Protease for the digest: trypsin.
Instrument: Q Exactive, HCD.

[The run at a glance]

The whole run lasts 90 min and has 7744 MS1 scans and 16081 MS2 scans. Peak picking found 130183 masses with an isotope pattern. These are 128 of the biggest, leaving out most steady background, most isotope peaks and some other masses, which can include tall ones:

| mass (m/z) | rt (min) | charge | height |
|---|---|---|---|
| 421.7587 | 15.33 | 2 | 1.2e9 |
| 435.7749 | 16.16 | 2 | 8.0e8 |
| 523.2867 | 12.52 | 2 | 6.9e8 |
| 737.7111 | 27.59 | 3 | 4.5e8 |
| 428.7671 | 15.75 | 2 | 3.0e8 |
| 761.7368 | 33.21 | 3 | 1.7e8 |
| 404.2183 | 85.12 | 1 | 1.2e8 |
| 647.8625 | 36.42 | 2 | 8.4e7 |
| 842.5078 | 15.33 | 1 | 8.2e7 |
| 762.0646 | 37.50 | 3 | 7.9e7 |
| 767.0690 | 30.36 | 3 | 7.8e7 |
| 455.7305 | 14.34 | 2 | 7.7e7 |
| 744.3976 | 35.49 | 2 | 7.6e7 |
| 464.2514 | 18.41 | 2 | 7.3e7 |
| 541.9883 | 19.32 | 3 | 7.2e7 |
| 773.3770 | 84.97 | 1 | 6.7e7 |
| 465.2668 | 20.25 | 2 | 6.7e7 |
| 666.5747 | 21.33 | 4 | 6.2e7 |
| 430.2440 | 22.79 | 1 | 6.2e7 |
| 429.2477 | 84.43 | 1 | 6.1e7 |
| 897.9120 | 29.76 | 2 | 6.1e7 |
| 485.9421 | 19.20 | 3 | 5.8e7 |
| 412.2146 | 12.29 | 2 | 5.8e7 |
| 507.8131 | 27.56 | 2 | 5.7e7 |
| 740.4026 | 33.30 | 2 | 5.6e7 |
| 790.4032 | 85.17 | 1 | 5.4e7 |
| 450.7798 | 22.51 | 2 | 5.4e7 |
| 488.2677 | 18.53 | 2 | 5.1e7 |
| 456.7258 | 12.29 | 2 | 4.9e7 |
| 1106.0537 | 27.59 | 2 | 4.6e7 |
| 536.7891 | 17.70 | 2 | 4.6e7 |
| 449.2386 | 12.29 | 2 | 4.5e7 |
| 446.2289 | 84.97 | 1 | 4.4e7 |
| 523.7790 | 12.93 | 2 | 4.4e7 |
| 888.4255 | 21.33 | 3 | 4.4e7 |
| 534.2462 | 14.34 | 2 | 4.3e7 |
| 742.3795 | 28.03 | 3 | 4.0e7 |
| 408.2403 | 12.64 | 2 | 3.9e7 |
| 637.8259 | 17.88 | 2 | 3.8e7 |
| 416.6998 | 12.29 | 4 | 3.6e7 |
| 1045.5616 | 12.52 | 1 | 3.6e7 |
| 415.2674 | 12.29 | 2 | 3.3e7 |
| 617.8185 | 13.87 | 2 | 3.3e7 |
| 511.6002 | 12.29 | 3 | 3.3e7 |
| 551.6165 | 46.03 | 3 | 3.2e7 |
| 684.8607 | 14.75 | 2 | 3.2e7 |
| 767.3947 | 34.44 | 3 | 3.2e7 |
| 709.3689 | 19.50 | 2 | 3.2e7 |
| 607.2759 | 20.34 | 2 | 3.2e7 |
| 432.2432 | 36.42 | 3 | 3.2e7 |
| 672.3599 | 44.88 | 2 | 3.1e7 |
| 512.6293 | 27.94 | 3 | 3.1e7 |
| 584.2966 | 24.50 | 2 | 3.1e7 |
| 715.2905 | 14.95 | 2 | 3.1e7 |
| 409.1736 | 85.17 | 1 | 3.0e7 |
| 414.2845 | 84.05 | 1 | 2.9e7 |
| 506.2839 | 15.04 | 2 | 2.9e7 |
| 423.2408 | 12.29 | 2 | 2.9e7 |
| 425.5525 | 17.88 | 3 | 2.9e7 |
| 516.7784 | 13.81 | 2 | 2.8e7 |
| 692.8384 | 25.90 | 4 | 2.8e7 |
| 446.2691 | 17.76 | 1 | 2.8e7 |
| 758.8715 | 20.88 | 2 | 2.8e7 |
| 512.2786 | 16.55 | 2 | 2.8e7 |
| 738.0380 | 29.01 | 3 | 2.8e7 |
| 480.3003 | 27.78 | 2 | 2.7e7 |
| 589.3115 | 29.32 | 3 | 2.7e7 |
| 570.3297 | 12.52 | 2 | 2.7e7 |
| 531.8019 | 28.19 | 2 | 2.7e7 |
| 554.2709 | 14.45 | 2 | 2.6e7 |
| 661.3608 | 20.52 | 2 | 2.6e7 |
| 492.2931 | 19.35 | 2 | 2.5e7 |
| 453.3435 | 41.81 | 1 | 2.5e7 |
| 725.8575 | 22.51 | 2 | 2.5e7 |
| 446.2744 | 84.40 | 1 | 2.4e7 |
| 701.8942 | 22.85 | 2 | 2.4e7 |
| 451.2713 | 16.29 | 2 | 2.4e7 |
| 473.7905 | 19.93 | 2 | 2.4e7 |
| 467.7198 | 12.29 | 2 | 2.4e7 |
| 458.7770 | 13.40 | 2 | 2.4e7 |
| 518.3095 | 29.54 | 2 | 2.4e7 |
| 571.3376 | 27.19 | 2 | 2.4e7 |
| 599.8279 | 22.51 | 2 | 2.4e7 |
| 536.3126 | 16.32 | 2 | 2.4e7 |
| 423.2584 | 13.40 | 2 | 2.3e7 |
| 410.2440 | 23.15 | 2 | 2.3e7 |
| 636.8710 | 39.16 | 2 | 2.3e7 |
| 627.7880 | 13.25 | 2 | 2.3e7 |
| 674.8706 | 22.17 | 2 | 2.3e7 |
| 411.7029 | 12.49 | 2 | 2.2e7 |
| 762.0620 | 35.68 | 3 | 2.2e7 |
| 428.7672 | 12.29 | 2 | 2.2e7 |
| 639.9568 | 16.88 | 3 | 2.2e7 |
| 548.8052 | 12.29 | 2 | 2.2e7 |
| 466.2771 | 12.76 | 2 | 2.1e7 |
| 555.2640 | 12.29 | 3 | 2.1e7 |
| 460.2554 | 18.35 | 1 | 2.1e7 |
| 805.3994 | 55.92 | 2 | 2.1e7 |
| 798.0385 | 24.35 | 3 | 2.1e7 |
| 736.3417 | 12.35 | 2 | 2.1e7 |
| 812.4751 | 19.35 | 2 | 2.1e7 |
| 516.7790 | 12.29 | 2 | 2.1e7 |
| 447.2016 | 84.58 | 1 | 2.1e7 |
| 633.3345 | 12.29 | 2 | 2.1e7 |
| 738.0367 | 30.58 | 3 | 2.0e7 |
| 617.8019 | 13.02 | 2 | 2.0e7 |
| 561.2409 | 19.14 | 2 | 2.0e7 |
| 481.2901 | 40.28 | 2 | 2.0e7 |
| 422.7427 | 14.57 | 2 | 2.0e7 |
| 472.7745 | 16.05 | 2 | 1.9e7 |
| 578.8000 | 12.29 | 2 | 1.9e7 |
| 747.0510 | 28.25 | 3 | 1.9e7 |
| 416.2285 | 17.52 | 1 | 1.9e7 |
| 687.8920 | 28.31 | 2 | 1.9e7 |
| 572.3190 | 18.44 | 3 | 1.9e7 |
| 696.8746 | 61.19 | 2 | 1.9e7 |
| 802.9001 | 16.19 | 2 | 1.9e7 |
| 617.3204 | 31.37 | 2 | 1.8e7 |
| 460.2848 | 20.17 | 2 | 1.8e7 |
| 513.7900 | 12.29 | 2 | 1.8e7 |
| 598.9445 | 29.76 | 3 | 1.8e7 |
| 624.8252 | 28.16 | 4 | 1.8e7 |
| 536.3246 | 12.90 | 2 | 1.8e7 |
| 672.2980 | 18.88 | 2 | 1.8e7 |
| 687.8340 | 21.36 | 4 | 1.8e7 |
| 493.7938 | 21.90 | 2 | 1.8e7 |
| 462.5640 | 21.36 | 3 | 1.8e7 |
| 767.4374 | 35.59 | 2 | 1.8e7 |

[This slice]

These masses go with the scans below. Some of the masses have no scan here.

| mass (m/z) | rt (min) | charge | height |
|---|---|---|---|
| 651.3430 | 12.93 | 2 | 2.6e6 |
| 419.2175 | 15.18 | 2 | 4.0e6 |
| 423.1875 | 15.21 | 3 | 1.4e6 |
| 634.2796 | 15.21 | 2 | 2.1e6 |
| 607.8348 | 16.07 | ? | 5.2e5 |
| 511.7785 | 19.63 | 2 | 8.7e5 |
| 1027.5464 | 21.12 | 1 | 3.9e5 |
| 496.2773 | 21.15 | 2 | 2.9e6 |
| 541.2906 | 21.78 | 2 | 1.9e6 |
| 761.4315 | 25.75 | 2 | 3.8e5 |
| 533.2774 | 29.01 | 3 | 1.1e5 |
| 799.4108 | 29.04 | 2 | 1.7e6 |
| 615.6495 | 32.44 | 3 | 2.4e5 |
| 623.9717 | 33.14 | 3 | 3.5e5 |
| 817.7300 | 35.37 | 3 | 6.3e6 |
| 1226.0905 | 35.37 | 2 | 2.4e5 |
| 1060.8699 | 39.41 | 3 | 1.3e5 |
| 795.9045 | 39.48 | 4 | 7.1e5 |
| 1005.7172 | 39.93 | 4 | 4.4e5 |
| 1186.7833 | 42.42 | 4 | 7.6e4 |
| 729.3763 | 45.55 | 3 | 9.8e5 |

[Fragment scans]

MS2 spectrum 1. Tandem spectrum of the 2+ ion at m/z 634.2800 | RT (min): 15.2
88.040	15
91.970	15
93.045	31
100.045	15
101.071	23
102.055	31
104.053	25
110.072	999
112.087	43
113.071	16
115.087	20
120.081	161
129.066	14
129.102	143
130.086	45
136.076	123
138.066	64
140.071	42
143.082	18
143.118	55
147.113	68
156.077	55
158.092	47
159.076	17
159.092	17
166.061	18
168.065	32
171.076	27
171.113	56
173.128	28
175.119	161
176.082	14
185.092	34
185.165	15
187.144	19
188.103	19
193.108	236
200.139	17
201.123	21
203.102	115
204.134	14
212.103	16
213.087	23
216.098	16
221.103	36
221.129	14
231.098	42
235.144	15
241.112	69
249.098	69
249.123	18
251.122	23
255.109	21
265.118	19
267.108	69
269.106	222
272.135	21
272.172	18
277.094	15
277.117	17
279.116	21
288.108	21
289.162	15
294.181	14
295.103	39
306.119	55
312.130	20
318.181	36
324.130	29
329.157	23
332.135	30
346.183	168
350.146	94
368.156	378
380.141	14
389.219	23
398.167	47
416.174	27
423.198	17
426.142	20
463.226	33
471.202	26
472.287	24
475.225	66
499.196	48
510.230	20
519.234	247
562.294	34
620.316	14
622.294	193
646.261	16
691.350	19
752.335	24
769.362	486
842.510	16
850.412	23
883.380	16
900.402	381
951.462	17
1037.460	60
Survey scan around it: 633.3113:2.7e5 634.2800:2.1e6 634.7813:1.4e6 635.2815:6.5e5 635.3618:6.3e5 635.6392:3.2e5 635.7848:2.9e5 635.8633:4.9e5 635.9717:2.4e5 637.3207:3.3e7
Best match: TEHMFFEGNR - very strong
Marked peaks:
102.055: immonium E
104.053: immonium M
110.072: immonium H
112.087: immonium R-NH3
120.081: immonium F
158.092: y1-NH3+
175.119: y1+
203.102: a2+
213.087: b2-H2O+
231.098: b2+
241.112: internal-HM-CO
249.098: internal-EH-H2O
249.123: internal-FE-CO
251.122: internal-MF-CO
267.108: internal-EH
269.106: internal-HM
272.135: y2-NH3+
277.117: internal-FE
279.116: internal-MF
289.162: y2+
329.157: y3-NH3+
346.183: y3+
350.146: b3-H2O+
368.156: b3+
416.174: internal-HMF
471.202: a4+
475.225: y4+
499.196: b4+
510.230: y8-H2O++
519.234: y8++
622.294: y5+
646.261: b5+
752.335: y6-NH3+
769.362: y6+
883.380: y7-NH3+
900.402: y7+
1037.460: y8+

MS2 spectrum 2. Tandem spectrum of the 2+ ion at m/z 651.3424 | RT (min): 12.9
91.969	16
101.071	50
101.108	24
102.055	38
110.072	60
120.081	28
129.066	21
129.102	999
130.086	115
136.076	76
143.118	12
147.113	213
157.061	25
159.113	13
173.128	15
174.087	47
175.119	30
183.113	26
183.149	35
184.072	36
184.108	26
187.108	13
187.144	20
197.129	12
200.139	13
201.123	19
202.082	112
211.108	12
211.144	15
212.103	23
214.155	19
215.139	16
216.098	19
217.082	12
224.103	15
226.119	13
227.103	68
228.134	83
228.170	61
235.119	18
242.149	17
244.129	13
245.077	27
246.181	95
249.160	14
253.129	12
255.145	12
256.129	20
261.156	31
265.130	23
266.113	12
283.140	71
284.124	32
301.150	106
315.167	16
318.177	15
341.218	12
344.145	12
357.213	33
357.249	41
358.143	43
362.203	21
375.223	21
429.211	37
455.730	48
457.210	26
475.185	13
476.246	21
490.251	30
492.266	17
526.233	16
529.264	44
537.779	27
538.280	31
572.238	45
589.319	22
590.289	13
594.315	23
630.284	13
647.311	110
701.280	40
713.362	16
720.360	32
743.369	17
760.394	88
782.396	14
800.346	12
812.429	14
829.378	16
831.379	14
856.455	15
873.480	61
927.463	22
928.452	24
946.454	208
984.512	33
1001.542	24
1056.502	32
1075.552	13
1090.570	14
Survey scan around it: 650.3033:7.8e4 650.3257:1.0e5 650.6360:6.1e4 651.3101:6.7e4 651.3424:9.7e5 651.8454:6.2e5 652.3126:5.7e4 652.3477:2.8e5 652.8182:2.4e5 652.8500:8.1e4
Best match: AGVKPEMVDEVK - very strong
Marked peaks:
101.071: a2+
101.108: immonium K
102.055: immonium E
129.066: b2+
129.102: y1-H2O+
130.086: y1-NH3+
147.113: y1+
200.139: a3+
228.134: b3+
228.170: y2-H2O+
246.181: y2+
344.145: internal-VDE
357.213: y3-H2O+
358.143: internal-PEM
375.223: y3+
457.210: internal-PEMV
475.185: internal-EMVD
490.251: y4+
529.264: y9-NH3++
537.779: y9++
538.280: y9++ iso1
572.238: internal-PEMVD
589.319: y5+
701.280: internal-PEMVDE
713.362: b7+
720.360: y6+
812.429: b8+
927.463: b9+
928.452: y8-H2O+
946.454: y8+
1056.502: b10+
Probably mixed in: NSVQIIGNNTNK [z=2] - b2+ 202.082, y2+ 261.156, b3+ 301.150, y3+ 362.203, b4+ 429.211, y4+ 476.246, y5+ 590.289, y6+ 647.311, y7+ 760.394, y8+ 873.480, y9+ 1001.542

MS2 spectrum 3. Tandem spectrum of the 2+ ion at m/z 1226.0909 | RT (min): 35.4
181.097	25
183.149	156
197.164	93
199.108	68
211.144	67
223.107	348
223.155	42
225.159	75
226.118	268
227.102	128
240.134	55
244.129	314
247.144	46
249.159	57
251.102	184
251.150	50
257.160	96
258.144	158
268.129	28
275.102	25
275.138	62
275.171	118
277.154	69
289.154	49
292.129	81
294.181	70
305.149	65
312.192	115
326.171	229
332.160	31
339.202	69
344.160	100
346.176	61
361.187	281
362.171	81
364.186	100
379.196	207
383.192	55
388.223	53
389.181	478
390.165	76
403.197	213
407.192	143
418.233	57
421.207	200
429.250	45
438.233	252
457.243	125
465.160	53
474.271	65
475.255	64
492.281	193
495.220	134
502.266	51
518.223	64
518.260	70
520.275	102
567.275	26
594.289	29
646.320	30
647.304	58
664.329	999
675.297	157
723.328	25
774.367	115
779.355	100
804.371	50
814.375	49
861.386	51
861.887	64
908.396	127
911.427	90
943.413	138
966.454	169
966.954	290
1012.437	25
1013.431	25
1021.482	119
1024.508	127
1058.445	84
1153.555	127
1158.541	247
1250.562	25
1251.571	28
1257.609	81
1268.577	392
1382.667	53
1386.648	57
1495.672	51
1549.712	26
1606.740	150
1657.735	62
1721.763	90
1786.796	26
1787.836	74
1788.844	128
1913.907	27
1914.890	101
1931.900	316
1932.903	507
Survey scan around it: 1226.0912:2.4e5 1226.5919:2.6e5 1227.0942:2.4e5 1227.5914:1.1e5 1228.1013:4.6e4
Best match: no peptide assigned

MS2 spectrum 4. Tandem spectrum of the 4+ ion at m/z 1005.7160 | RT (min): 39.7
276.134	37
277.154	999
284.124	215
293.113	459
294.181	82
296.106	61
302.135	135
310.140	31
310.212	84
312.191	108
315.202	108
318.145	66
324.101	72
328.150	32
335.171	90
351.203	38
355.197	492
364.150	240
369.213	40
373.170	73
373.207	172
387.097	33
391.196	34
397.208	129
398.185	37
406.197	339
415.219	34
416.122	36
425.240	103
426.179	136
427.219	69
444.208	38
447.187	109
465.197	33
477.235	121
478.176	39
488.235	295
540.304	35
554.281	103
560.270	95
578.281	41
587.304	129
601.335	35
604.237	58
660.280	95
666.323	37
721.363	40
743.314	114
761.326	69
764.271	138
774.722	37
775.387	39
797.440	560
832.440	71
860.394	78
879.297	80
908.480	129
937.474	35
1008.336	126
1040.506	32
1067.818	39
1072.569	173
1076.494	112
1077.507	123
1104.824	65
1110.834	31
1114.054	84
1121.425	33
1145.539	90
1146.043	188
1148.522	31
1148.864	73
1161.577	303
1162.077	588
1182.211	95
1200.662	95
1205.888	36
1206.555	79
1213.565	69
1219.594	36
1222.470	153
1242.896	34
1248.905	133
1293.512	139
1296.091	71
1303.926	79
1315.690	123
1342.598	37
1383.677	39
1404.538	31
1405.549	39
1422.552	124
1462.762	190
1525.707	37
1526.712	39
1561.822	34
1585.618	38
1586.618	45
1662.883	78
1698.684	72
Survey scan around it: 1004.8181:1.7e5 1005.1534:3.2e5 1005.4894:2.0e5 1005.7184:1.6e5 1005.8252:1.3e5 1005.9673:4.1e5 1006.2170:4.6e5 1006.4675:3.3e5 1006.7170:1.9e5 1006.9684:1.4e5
Best match: IYEATLEDC[Carbamidomethyl]C[Carbamidomethyl]AKEDPPAC[Carbamidomethyl]YATVFDKFQPLVDEPK - weak; else LYEATLEDC[Carbamidomethyl]C[Carbamidomethyl]AKEDPPAC[Carbamidomethyl]YATVFDKFQPLVDEPK - weak
Leucine and isoleucine cannot be told apart here.
Marked peaks (top candidate):
277.154: b2+
284.124: internal-EAT-H2O
302.135: internal-EAT
310.140: internal-DPP
310.212: internal-PLV
355.197: y3-H2O+
364.150: internal-YEA
373.170: internal-KED
373.207: y3+
391.196: internal-FDK
406.197: b3+
415.219: internal-EATL
425.240: internal-PLVD
426.179: internal-PPAC[Carbamidomethyl]
444.208: internal-AKED
465.197: internal-YEAT
477.235: b4+
488.235: y4+
554.281: internal-PLVDE
560.270: b5-H2O+
578.281: b5+
587.304: y5+
660.280: internal-PPAC[Carbamidomethyl]YA
774.722: y20+++
797.440: y7+
908.480: y8-NH3+
1072.569: y9+
1161.577: y20++
1162.077: y20++ iso1
1200.662: y10+
1315.690: y11+
1462.762: y12+
1561.822: y13+
1662.883: y14+
1698.684: b14+

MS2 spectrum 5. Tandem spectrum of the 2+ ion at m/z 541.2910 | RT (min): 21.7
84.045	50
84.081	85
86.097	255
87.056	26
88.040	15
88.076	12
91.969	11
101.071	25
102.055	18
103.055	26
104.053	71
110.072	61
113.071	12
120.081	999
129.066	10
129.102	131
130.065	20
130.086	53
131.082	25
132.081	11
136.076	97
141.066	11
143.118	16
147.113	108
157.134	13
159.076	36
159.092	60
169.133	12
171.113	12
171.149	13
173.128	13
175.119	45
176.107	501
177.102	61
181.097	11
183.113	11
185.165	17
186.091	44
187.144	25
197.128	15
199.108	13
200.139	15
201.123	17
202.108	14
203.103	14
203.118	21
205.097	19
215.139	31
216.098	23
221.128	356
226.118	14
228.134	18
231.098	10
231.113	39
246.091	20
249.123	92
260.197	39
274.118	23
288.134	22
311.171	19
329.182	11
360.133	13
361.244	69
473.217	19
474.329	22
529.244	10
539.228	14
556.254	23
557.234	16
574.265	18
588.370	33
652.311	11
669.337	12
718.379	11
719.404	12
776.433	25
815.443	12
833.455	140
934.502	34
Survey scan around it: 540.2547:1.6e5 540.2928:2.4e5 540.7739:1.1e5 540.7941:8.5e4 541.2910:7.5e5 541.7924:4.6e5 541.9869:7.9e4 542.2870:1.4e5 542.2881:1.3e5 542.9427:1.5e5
Best match: FTGGMNLTLK - very strong
Marked peaks:
84.081: immonium K-NH3
86.097: immonium L/I
87.056: immonium N
104.053: immonium M
120.081: immonium F
129.102: y1-H2O+
130.086: y1-NH3+
131.082: internal-TG-CO
141.066: internal-TG-H2O
147.113: y1+
159.076: internal-TG
187.144: internal-LT-CO
197.128: internal-LT-H2O
200.139: internal-NL-CO
215.139: internal-LT
216.098: internal-TGG
221.128: a2+
228.134: internal-NL
231.113: b2-H2O+
246.091: internal-MN
249.123: b2+
260.197: y2+
288.134: b3-H2O+
311.171: internal-NLT-H2O
329.182: internal-NLT
360.133: internal-GGMN
361.244: y3+
474.329: y4+
588.370: y5+
776.433: y7+
815.443: y8-H2O+
833.455: y8+
934.502: y9+

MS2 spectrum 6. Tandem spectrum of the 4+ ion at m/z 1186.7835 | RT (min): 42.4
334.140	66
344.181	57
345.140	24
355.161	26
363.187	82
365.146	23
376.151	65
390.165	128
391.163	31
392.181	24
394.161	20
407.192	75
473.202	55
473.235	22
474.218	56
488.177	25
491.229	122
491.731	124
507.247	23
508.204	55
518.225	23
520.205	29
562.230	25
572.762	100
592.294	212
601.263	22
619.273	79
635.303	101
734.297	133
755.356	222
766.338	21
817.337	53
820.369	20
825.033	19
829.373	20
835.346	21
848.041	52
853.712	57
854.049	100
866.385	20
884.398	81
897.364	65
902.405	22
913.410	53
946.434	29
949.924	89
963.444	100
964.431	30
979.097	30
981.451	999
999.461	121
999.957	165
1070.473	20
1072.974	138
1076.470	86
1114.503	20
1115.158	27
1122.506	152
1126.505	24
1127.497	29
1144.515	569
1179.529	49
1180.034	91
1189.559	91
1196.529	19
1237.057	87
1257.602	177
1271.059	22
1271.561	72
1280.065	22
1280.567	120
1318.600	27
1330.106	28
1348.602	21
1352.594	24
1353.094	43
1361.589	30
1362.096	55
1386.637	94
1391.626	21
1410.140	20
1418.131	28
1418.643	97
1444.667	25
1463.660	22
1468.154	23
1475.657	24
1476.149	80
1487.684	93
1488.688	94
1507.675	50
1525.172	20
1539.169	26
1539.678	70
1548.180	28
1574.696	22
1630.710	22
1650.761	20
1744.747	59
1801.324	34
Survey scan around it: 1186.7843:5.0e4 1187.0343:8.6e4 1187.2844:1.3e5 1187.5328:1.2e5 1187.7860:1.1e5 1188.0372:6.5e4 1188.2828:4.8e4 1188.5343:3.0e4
Best match: not identified

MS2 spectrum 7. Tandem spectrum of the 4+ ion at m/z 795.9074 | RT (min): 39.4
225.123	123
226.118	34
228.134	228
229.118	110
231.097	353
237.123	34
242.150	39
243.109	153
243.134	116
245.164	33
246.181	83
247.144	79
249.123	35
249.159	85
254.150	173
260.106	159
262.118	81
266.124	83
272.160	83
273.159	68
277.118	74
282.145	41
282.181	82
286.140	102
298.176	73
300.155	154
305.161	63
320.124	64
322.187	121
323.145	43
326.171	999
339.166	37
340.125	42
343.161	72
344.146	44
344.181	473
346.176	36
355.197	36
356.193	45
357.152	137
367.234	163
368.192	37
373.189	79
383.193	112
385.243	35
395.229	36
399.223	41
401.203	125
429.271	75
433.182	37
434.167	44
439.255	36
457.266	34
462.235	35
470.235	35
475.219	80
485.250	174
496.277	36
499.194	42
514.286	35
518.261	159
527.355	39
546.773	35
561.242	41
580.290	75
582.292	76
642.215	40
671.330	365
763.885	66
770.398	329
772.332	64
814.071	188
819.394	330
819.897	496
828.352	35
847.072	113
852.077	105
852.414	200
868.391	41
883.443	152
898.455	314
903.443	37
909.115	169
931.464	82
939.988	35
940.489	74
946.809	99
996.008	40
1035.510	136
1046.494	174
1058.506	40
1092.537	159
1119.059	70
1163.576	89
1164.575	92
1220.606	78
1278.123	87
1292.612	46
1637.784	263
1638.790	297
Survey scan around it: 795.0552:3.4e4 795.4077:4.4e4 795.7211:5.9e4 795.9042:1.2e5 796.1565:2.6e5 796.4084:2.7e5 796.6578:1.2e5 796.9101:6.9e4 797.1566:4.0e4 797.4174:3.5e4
Best match: LTEIGIDGFNNQLKPTFEAGHQVWYFR - very strong
Marked peaks:
225.123: internal-EI-H2O
228.134: internal-QV
229.118: internal-ID
231.097: internal-TE
242.150: internal-QL
243.109: internal-NQ
243.134: internal-EI
249.123: internal-TF
262.118: internal-FN
266.124: internal-HQ
277.118: internal-FE
282.145: internal-EIG-H2O
286.140: internal-GID
300.155: internal-EIG
305.161: y2-NH3+
320.124: internal-DGF
322.187: y2+
323.145: internal-GHQ
326.171: b3-H2O+
343.161: internal-GIDG
344.181: b3+
346.176: internal-PTF
356.193: internal-NQL
357.152: internal-NNQ
399.223: internal-IGID
401.203: internal-TEIG
429.271: a4+
433.182: internal-GFNN
434.167: internal-DGFN
439.255: b4-H2O+
457.266: b4+
470.235: internal-NNQL
475.219: internal-PTFE
485.250: y3+
496.277: b5-H2O+
514.286: b5+
518.261: y7++
546.773: y8++
582.292: y9++
671.330: y4+
770.398: y5+
819.394: y13++
819.897: y13++ iso1
852.077: y21+++
852.414: y21+++ iso1
883.443: y14++
898.455: y6+
931.464: y15-NH3++
939.988: y15++
940.489: y15++ iso1
1035.510: y7+
1092.537: y8+
1163.576: y9+
1164.575: y9+ iso1
1292.612: y10+
1637.784: y13+
1638.790: y13+ iso1

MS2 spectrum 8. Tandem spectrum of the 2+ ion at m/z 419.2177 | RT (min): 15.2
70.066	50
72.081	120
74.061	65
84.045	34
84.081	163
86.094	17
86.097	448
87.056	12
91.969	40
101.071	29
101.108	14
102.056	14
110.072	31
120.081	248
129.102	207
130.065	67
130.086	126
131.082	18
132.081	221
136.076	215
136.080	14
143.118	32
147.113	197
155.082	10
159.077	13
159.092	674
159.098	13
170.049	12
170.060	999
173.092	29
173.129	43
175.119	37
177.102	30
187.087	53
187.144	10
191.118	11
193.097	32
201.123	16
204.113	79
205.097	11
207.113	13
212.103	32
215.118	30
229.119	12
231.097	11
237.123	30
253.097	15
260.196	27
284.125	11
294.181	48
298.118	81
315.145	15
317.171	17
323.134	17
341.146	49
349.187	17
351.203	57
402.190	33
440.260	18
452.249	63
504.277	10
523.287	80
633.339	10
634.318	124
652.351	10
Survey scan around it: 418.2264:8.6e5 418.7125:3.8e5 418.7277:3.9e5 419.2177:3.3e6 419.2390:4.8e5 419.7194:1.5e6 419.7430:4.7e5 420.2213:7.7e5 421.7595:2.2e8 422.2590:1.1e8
Best match: WQATGFK - very strong
Marked peaks:
74.061: immonium T
84.045: immonium Q-NH3
84.081: immonium K-NH3
101.071: immonium Q
101.108: immonium K
120.081: immonium F
129.102: y1-H2O+
130.086: y1-NH3+
147.113: y1+
159.092: immonium W
294.181: y2+
298.118: b2-NH3+
315.145: b2+
317.171: y6-H2O++
351.203: y3+
452.249: y4+
523.287: y5+
633.339: y6-H2O+
634.318: y6-NH3+

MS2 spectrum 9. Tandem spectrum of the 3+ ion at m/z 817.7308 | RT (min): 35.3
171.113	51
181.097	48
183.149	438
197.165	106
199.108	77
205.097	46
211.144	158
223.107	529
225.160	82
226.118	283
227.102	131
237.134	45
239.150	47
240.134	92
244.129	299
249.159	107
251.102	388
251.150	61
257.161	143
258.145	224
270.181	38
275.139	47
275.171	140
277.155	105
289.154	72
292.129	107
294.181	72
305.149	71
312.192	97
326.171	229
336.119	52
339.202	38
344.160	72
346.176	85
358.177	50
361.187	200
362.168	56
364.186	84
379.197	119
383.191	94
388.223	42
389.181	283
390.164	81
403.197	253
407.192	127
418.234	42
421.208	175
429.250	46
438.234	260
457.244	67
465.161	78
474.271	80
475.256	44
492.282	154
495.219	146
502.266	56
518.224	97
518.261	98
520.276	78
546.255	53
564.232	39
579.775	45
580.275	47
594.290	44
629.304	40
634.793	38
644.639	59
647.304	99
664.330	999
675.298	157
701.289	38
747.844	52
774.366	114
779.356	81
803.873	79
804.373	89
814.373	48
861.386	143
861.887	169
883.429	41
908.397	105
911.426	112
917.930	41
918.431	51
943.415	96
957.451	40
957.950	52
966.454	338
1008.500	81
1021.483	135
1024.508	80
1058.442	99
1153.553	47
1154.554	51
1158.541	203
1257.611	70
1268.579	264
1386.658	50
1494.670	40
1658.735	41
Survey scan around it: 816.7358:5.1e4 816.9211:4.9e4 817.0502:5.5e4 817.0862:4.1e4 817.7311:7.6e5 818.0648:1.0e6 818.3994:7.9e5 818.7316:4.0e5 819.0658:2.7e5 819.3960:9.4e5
Best match: unidentified

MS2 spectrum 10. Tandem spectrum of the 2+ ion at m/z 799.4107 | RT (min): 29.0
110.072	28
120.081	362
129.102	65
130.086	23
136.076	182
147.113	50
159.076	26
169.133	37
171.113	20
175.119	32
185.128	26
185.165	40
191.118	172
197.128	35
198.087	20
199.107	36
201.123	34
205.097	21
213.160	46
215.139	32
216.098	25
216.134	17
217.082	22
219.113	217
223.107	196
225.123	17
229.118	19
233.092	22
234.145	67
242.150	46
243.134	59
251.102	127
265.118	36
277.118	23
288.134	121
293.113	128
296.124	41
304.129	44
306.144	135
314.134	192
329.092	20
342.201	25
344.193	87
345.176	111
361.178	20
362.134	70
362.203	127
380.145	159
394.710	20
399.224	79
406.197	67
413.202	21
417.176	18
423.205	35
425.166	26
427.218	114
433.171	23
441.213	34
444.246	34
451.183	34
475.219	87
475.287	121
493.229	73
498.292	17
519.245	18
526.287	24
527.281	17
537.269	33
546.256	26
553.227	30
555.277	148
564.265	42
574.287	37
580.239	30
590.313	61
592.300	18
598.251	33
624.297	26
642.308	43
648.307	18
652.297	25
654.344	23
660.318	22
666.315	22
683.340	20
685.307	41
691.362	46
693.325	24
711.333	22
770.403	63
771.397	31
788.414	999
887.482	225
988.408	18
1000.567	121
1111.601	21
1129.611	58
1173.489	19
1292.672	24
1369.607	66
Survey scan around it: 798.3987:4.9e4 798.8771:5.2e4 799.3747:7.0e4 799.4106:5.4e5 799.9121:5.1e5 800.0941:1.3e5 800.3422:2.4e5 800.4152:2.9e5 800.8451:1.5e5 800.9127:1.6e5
Best match: FASYELVPTDIQSK - very strong
Marked peaks:
120.081: immonium F
129.102: y1-H2O+
130.086: y1-NH3+
136.076: immonium Y
147.113: y1+
159.076: internal-AS
169.133: internal-VP-CO
171.113: internal-PT-CO
185.165: internal-LV-CO
191.118: a2+
197.128: internal-VP
198.087: internal-QS-H2O
199.107: internal-PT
201.123: internal-DI-CO
213.160: internal-LV
215.139: internal-EL-CO
216.098: internal-QS
216.134: y2-H2O+
217.082: internal-TD
219.113: b2+
223.107: internal-SY-CO
225.123: internal-EL-H2O
229.118: internal-DI
233.092: internal-SY-H2O
234.145: y2+
242.150: internal-IQ
243.134: internal-EL
251.102: internal-SY
265.118: internal-YE-CO
288.134: b3-H2O+
293.113: internal-YE
296.124: internal-PTD-H2O
306.144: b3+
314.134: internal-PTD
342.201: internal-ELV
344.193: y3-H2O+
345.176: y3-NH3+
362.134: internal-SYE-H2O
362.203: y3+
380.145: internal-SYE
394.710: y7++
406.197: internal-YEL
413.202: internal-VPTD
427.218: internal-PTDI
444.246: y8++
451.183: internal-ASYE
475.287: y4+
493.229: internal-SYEL
555.277: internal-PTDIQ
580.239: b5-H2O+
590.313: y5+
598.251: b5+
642.308: internal-PTDIQS
683.340: a6+
691.362: y6+
693.325: b6-H2O+
711.333: b6+
770.403: y7-H2O+
788.414: y7+
887.482: y8+
1000.567: y9+
1111.601: y10-H2O+
1129.611: y10+
1292.672: y11+

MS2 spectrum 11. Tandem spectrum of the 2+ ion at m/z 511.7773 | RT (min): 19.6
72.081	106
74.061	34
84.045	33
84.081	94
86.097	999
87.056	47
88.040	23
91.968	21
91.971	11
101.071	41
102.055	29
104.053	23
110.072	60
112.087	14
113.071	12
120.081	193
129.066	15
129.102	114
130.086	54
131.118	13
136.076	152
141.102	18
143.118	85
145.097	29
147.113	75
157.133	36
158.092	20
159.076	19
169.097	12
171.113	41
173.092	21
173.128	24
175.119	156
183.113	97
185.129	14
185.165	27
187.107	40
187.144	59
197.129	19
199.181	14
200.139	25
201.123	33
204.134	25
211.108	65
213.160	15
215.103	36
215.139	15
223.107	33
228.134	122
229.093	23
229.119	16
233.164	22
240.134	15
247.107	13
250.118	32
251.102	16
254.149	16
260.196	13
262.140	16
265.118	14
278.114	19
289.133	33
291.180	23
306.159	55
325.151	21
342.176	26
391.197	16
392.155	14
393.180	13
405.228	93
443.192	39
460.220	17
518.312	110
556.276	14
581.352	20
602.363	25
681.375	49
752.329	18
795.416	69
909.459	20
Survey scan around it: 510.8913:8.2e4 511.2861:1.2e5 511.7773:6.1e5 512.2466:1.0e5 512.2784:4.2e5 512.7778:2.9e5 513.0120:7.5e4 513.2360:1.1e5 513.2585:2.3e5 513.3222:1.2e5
Best match: LNNYLVMR - very strong
Marked peaks:
72.081: immonium V
86.097: immonium L/I
87.056: immonium N
104.053: immonium M
112.087: immonium R-NH3
136.076: immonium Y
158.092: y1-NH3+
175.119: y1+
185.165: internal-LV-CO
200.139: a2+
211.108: b2-NH3+
213.160: internal-LV
228.134: b2+
229.093: internal-NN
250.118: internal-NY-CO
278.114: internal-NY
289.133: y2-NH3+
306.159: y2+
325.151: b3-NH3+
342.176: b3+
391.197: internal-NYL
392.155: internal-NNY
405.228: y3+
518.312: y4+
681.375: y5+
795.416: y6+
909.459: y7+

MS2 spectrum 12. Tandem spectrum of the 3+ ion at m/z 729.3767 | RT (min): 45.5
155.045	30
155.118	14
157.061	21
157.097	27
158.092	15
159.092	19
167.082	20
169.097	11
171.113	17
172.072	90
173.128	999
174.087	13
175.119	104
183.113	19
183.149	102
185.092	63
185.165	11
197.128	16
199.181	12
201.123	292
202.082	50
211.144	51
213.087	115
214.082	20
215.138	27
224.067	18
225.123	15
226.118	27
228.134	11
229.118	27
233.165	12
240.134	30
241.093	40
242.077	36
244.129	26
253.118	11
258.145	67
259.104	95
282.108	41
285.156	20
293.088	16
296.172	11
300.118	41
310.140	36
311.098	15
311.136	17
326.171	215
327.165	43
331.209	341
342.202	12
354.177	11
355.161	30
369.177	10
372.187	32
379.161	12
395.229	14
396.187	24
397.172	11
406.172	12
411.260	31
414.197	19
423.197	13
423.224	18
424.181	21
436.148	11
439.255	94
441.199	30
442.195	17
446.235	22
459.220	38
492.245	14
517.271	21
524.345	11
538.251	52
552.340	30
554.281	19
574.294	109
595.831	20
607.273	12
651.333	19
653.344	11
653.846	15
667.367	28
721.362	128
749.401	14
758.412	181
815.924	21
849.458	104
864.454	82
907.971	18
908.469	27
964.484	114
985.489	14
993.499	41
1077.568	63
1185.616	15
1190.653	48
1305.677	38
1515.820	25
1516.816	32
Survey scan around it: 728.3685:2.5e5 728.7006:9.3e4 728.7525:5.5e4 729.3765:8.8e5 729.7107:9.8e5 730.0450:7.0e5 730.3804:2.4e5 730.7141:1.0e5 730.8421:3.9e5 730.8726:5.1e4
Best match: SLGNSPDPLDLIDKFGADGVR - weak; else SLGNSPDPIDLIDKFGADGVR - weak
Leucine and isoleucine cannot be told apart here.
Marked peaks (top candidate):
157.097: internal-GV
158.092: y1-NH3+
167.082: internal-SP-H2O
171.113: internal-LG
172.072: internal-GN
173.128: a2+
174.087: internal-NS-CO
175.119: y1+
183.113: b2-H2O+
183.149: internal-PL-CO
185.092: internal-SP
201.123: b2+
202.082: internal-NS
211.144: internal-PL
213.087: internal-PD
229.118: internal-LD
240.134: b3-H2O+
241.093: internal-GNS-H2O
244.129: internal-DK
258.145: b3+
259.104: internal-GNS
282.108: internal-SPD-H2O
285.156: internal-LGN
300.118: internal-SPD
310.140: internal-PDP
326.171: internal-DPL
331.209: y3+
342.202: internal-LDL
354.177: b4-H2O+
355.161: b4-NH3+
372.187: b4+
397.172: internal-SPDP
423.224: internal-PDPL
439.255: internal-PLDL
441.199: internal-DPLD
442.195: b5-NH3+
446.235: y4+
459.220: b5+
517.271: y5+
538.251: internal-PDPLD
552.340: internal-PLDLI
574.294: y6+
595.831: y11++
651.333: internal-PDPLDL
653.344: y12++
653.846: y12++ iso1
667.367: internal-PLDLID
721.362: y7+
749.401: y14-H2O++
758.412: y14++
815.924: y15++
849.458: y8+
864.454: y16++
907.971: y17++
908.469: y17++ iso1
964.484: y9+
993.499: y19++
1077.568: y10+
1190.653: y11+
1305.677: y12+
1515.820: y14+
1516.816: y14+ iso1

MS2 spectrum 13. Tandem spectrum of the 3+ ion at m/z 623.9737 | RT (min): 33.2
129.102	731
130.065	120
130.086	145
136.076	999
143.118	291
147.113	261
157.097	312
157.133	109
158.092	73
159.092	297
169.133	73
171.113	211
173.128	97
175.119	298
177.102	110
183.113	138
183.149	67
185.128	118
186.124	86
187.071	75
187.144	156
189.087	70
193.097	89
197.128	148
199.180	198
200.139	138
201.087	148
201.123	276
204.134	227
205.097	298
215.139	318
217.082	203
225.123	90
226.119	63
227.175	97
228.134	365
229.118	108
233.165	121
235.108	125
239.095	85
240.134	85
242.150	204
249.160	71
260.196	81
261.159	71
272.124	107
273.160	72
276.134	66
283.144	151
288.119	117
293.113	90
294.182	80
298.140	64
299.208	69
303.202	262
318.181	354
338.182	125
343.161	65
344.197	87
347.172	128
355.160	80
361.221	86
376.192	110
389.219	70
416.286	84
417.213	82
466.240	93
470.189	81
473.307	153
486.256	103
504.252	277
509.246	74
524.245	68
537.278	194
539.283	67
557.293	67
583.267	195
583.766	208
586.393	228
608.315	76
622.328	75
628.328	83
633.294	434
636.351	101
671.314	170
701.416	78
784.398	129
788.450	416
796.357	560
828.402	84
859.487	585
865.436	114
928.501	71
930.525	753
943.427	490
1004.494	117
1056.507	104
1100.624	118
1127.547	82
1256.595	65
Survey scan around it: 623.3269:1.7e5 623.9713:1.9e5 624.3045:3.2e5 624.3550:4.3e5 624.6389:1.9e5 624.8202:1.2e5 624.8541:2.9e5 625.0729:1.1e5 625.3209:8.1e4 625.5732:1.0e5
Best match: GVAVSEAEALFYEQNSR - very strong
Marked peaks:
129.102: a2+
136.076: immonium Y
157.097: b2+
158.092: y1-NH3+
175.119: y1+
200.139: a3+
228.134: b3+
272.124: internal-AEA
288.119: internal-SEA
376.192: y3+
504.252: y4+
633.294: y5+
796.357: y6+
943.427: y7+
1056.507: y8+
1127.547: y9+
1256.595: y10+

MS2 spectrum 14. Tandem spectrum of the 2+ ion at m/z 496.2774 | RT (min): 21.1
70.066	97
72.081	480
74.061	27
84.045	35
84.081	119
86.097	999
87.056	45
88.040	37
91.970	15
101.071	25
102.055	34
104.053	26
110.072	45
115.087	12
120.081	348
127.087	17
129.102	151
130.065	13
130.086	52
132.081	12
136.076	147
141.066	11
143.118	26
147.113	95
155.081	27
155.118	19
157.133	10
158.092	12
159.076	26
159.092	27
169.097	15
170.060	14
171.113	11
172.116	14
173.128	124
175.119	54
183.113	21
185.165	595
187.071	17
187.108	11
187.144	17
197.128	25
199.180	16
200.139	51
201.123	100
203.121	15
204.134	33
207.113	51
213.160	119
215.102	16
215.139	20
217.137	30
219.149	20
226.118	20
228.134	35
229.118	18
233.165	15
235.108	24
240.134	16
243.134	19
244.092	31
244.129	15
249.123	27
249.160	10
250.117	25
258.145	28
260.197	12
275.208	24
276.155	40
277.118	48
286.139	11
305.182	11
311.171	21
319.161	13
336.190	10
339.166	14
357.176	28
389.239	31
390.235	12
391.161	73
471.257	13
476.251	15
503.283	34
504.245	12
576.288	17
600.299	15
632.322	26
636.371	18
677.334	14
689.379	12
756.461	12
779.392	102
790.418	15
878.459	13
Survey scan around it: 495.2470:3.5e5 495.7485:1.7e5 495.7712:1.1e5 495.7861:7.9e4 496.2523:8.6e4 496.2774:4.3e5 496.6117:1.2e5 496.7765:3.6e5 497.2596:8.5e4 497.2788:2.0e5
Best match: LVFENLEK - strong
Marked peaks:
72.081: immonium V
84.045: immonium E-H2O
84.081: immonium K-NH3
86.097: immonium L/I
87.056: immonium N
102.055: immonium E
120.081: immonium F
129.102: y1-H2O+
130.086: y1-NH3+
147.113: y1+
185.165: a2+
200.139: internal-NL-CO
213.160: b2+
215.139: internal-LE-CO
228.134: internal-NL
243.134: internal-LE
244.092: internal-EN
249.123: internal-FE-CO
258.145: y2-H2O+
276.155: y2+
277.118: internal-FE
339.166: internal-ENL-H2O
357.176: internal-ENL
389.239: y3+
391.161: internal-FEN
471.257: b4-H2O+
503.283: y4+
504.245: internal-FENL
632.322: y5+
779.392: y6+
878.459: y7+

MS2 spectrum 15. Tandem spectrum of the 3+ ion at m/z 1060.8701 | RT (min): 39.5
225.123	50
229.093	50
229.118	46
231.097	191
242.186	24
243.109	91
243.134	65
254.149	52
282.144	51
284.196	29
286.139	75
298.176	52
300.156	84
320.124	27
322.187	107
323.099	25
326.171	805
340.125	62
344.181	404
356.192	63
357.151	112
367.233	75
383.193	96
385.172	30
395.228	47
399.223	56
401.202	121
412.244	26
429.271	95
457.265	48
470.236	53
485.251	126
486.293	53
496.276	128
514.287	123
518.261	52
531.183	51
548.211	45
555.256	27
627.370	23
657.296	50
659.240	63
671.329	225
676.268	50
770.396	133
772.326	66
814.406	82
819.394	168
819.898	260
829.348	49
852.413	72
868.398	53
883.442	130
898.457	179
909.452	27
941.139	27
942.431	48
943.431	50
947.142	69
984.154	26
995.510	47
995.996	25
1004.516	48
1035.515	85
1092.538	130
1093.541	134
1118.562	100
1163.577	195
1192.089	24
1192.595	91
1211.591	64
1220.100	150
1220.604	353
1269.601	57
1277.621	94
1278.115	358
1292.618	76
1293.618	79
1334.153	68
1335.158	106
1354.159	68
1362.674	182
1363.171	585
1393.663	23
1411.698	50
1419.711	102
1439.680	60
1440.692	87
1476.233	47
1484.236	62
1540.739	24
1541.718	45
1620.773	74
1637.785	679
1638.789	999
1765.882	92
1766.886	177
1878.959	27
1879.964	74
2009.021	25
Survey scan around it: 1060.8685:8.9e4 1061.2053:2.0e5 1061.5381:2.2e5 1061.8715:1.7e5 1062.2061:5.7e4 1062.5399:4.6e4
The same neutral mass as scan 7, at another charge and at about the same time. Shared peaks include that scan's y7+, y7++, y8+, y9+, y10+, y13+, y13++ and y14++.
Best match: LTEIGIDGFNNQLKPTFEAGHQVWYFR - very strong
Marked peaks:
225.123: internal-EI-H2O
229.093: internal-NN
229.118: internal-ID
231.097: internal-TE
242.186: internal-LK
243.109: internal-NQ
243.134: internal-EI
282.144: internal-EIG-H2O
284.196: internal-IGI
286.139: internal-GID
300.156: internal-EIG
320.124: internal-DGF
322.187: y2+
326.171: b3-H2O+
344.181: b3+
356.192: internal-NQL
357.151: internal-NNQ
399.223: internal-IGID
401.202: internal-TEIG
429.271: a4+
457.265: b4+
470.236: internal-NNQL
485.251: y3+
486.293: a5+
496.276: b5-H2O+
514.287: b5+
518.261: y7++
627.370: b6+
671.329: y4+
770.396: y5+
819.394: y13++
819.898: y13++ iso1
883.442: y14++
898.457: y6+
995.510: y16-NH3++
1035.515: y7+
1092.538: y8+
1093.541: y8+ iso1
1163.577: y9+
1211.591: y20-NH3++
1220.100: y20++
1220.604: y20++ iso1
1277.621: y21++
1292.618: y10+
1293.618: y10+ iso1
1334.153: y22++
1354.159: y23-NH3++
1362.674: y23++
1439.680: y11+
1440.692: y11+ iso1
1540.739: y12+
1620.773: y13-NH3+
1637.785: y13+
1638.789: y13+ iso1
1765.882: y14+
1766.886: y14+ iso1
1878.959: y15+

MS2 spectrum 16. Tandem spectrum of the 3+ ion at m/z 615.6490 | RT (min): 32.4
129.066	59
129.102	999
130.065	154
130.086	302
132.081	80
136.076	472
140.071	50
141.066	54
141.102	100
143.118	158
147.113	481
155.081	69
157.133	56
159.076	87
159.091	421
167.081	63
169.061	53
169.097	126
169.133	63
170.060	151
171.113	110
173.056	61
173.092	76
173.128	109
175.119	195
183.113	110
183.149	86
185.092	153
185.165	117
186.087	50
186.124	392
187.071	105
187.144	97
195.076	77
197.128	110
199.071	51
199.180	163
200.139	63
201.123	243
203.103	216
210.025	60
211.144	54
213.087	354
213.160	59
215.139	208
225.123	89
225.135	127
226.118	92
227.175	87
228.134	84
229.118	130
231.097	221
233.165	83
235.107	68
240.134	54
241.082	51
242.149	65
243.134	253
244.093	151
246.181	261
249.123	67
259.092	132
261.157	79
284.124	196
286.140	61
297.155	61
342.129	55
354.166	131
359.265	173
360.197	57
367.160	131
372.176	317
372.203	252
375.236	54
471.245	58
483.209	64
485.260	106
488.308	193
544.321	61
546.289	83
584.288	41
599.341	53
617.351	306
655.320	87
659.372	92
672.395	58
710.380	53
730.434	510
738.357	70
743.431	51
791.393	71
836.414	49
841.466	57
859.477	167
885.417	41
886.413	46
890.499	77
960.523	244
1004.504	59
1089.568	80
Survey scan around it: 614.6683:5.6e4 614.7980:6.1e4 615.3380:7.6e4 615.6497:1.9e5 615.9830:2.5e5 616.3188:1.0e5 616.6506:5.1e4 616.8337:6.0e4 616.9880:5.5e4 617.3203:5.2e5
Best match: GKWPDATETELEELVK - very strong
Marked peaks:
129.102: y1-H2O+
130.086: y1-NH3+
147.113: y1+
159.091: immonium W
169.097: b2-NH3+
186.124: b2+
246.181: y2+
284.124: internal-PDA
354.166: internal-ELE-H2O
359.265: y3+
372.176: internal-ELE
372.203: b3+
471.245: internal-EELV
485.260: internal-LEEL
488.308: y4+
584.288: b5+
599.341: y5-H2O+
617.351: y5+
655.320: b6+
730.434: y6+
738.357: b7-H2O+
841.466: y7-H2O+
859.477: y7+
885.417: b8+
886.413: b8+ iso1
960.523: y8+
1089.568: y9+

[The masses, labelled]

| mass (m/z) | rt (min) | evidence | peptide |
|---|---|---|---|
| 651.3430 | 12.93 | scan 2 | AGVKPEMVDEVK |
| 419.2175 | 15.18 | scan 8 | WQATGFK |
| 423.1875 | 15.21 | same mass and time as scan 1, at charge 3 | TEHMFFEGNR |
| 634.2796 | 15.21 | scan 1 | TEHMFFEGNR |
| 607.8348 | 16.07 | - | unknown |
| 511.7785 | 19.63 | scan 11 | LNNYLVMR |
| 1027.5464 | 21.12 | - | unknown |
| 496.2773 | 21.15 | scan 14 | LVFENLEK |
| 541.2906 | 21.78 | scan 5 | FTGGMNLTLK |
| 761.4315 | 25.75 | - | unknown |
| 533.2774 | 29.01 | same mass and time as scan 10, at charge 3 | FASYELVPTDIQSK |
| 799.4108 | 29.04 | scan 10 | FASYELVPTDIQSK |
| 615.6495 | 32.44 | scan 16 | GKWPDATETELEELVK |
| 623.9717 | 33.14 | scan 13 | GVAVSEAEALFYEQNSR |
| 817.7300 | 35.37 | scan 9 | unknown |
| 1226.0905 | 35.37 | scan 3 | unknown |
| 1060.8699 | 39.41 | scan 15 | LTEIGIDGFNNQLKPTFEAGHQVWYFR |
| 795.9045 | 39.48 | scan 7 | LTEIGIDGFNNQLKPTFEAGHQVWYFR |
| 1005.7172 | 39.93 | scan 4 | IYEATLEDC[Carbamidomethyl]C[Carbamidomethyl]AKEDPPAC[Carbamidomethyl]YATVFDKFQPLVDEPK (I or L uncertain) |
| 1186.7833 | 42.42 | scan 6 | unknown |
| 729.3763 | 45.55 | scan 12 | SLGNSPDPLDLIDKFGADGVR (I or L uncertain) |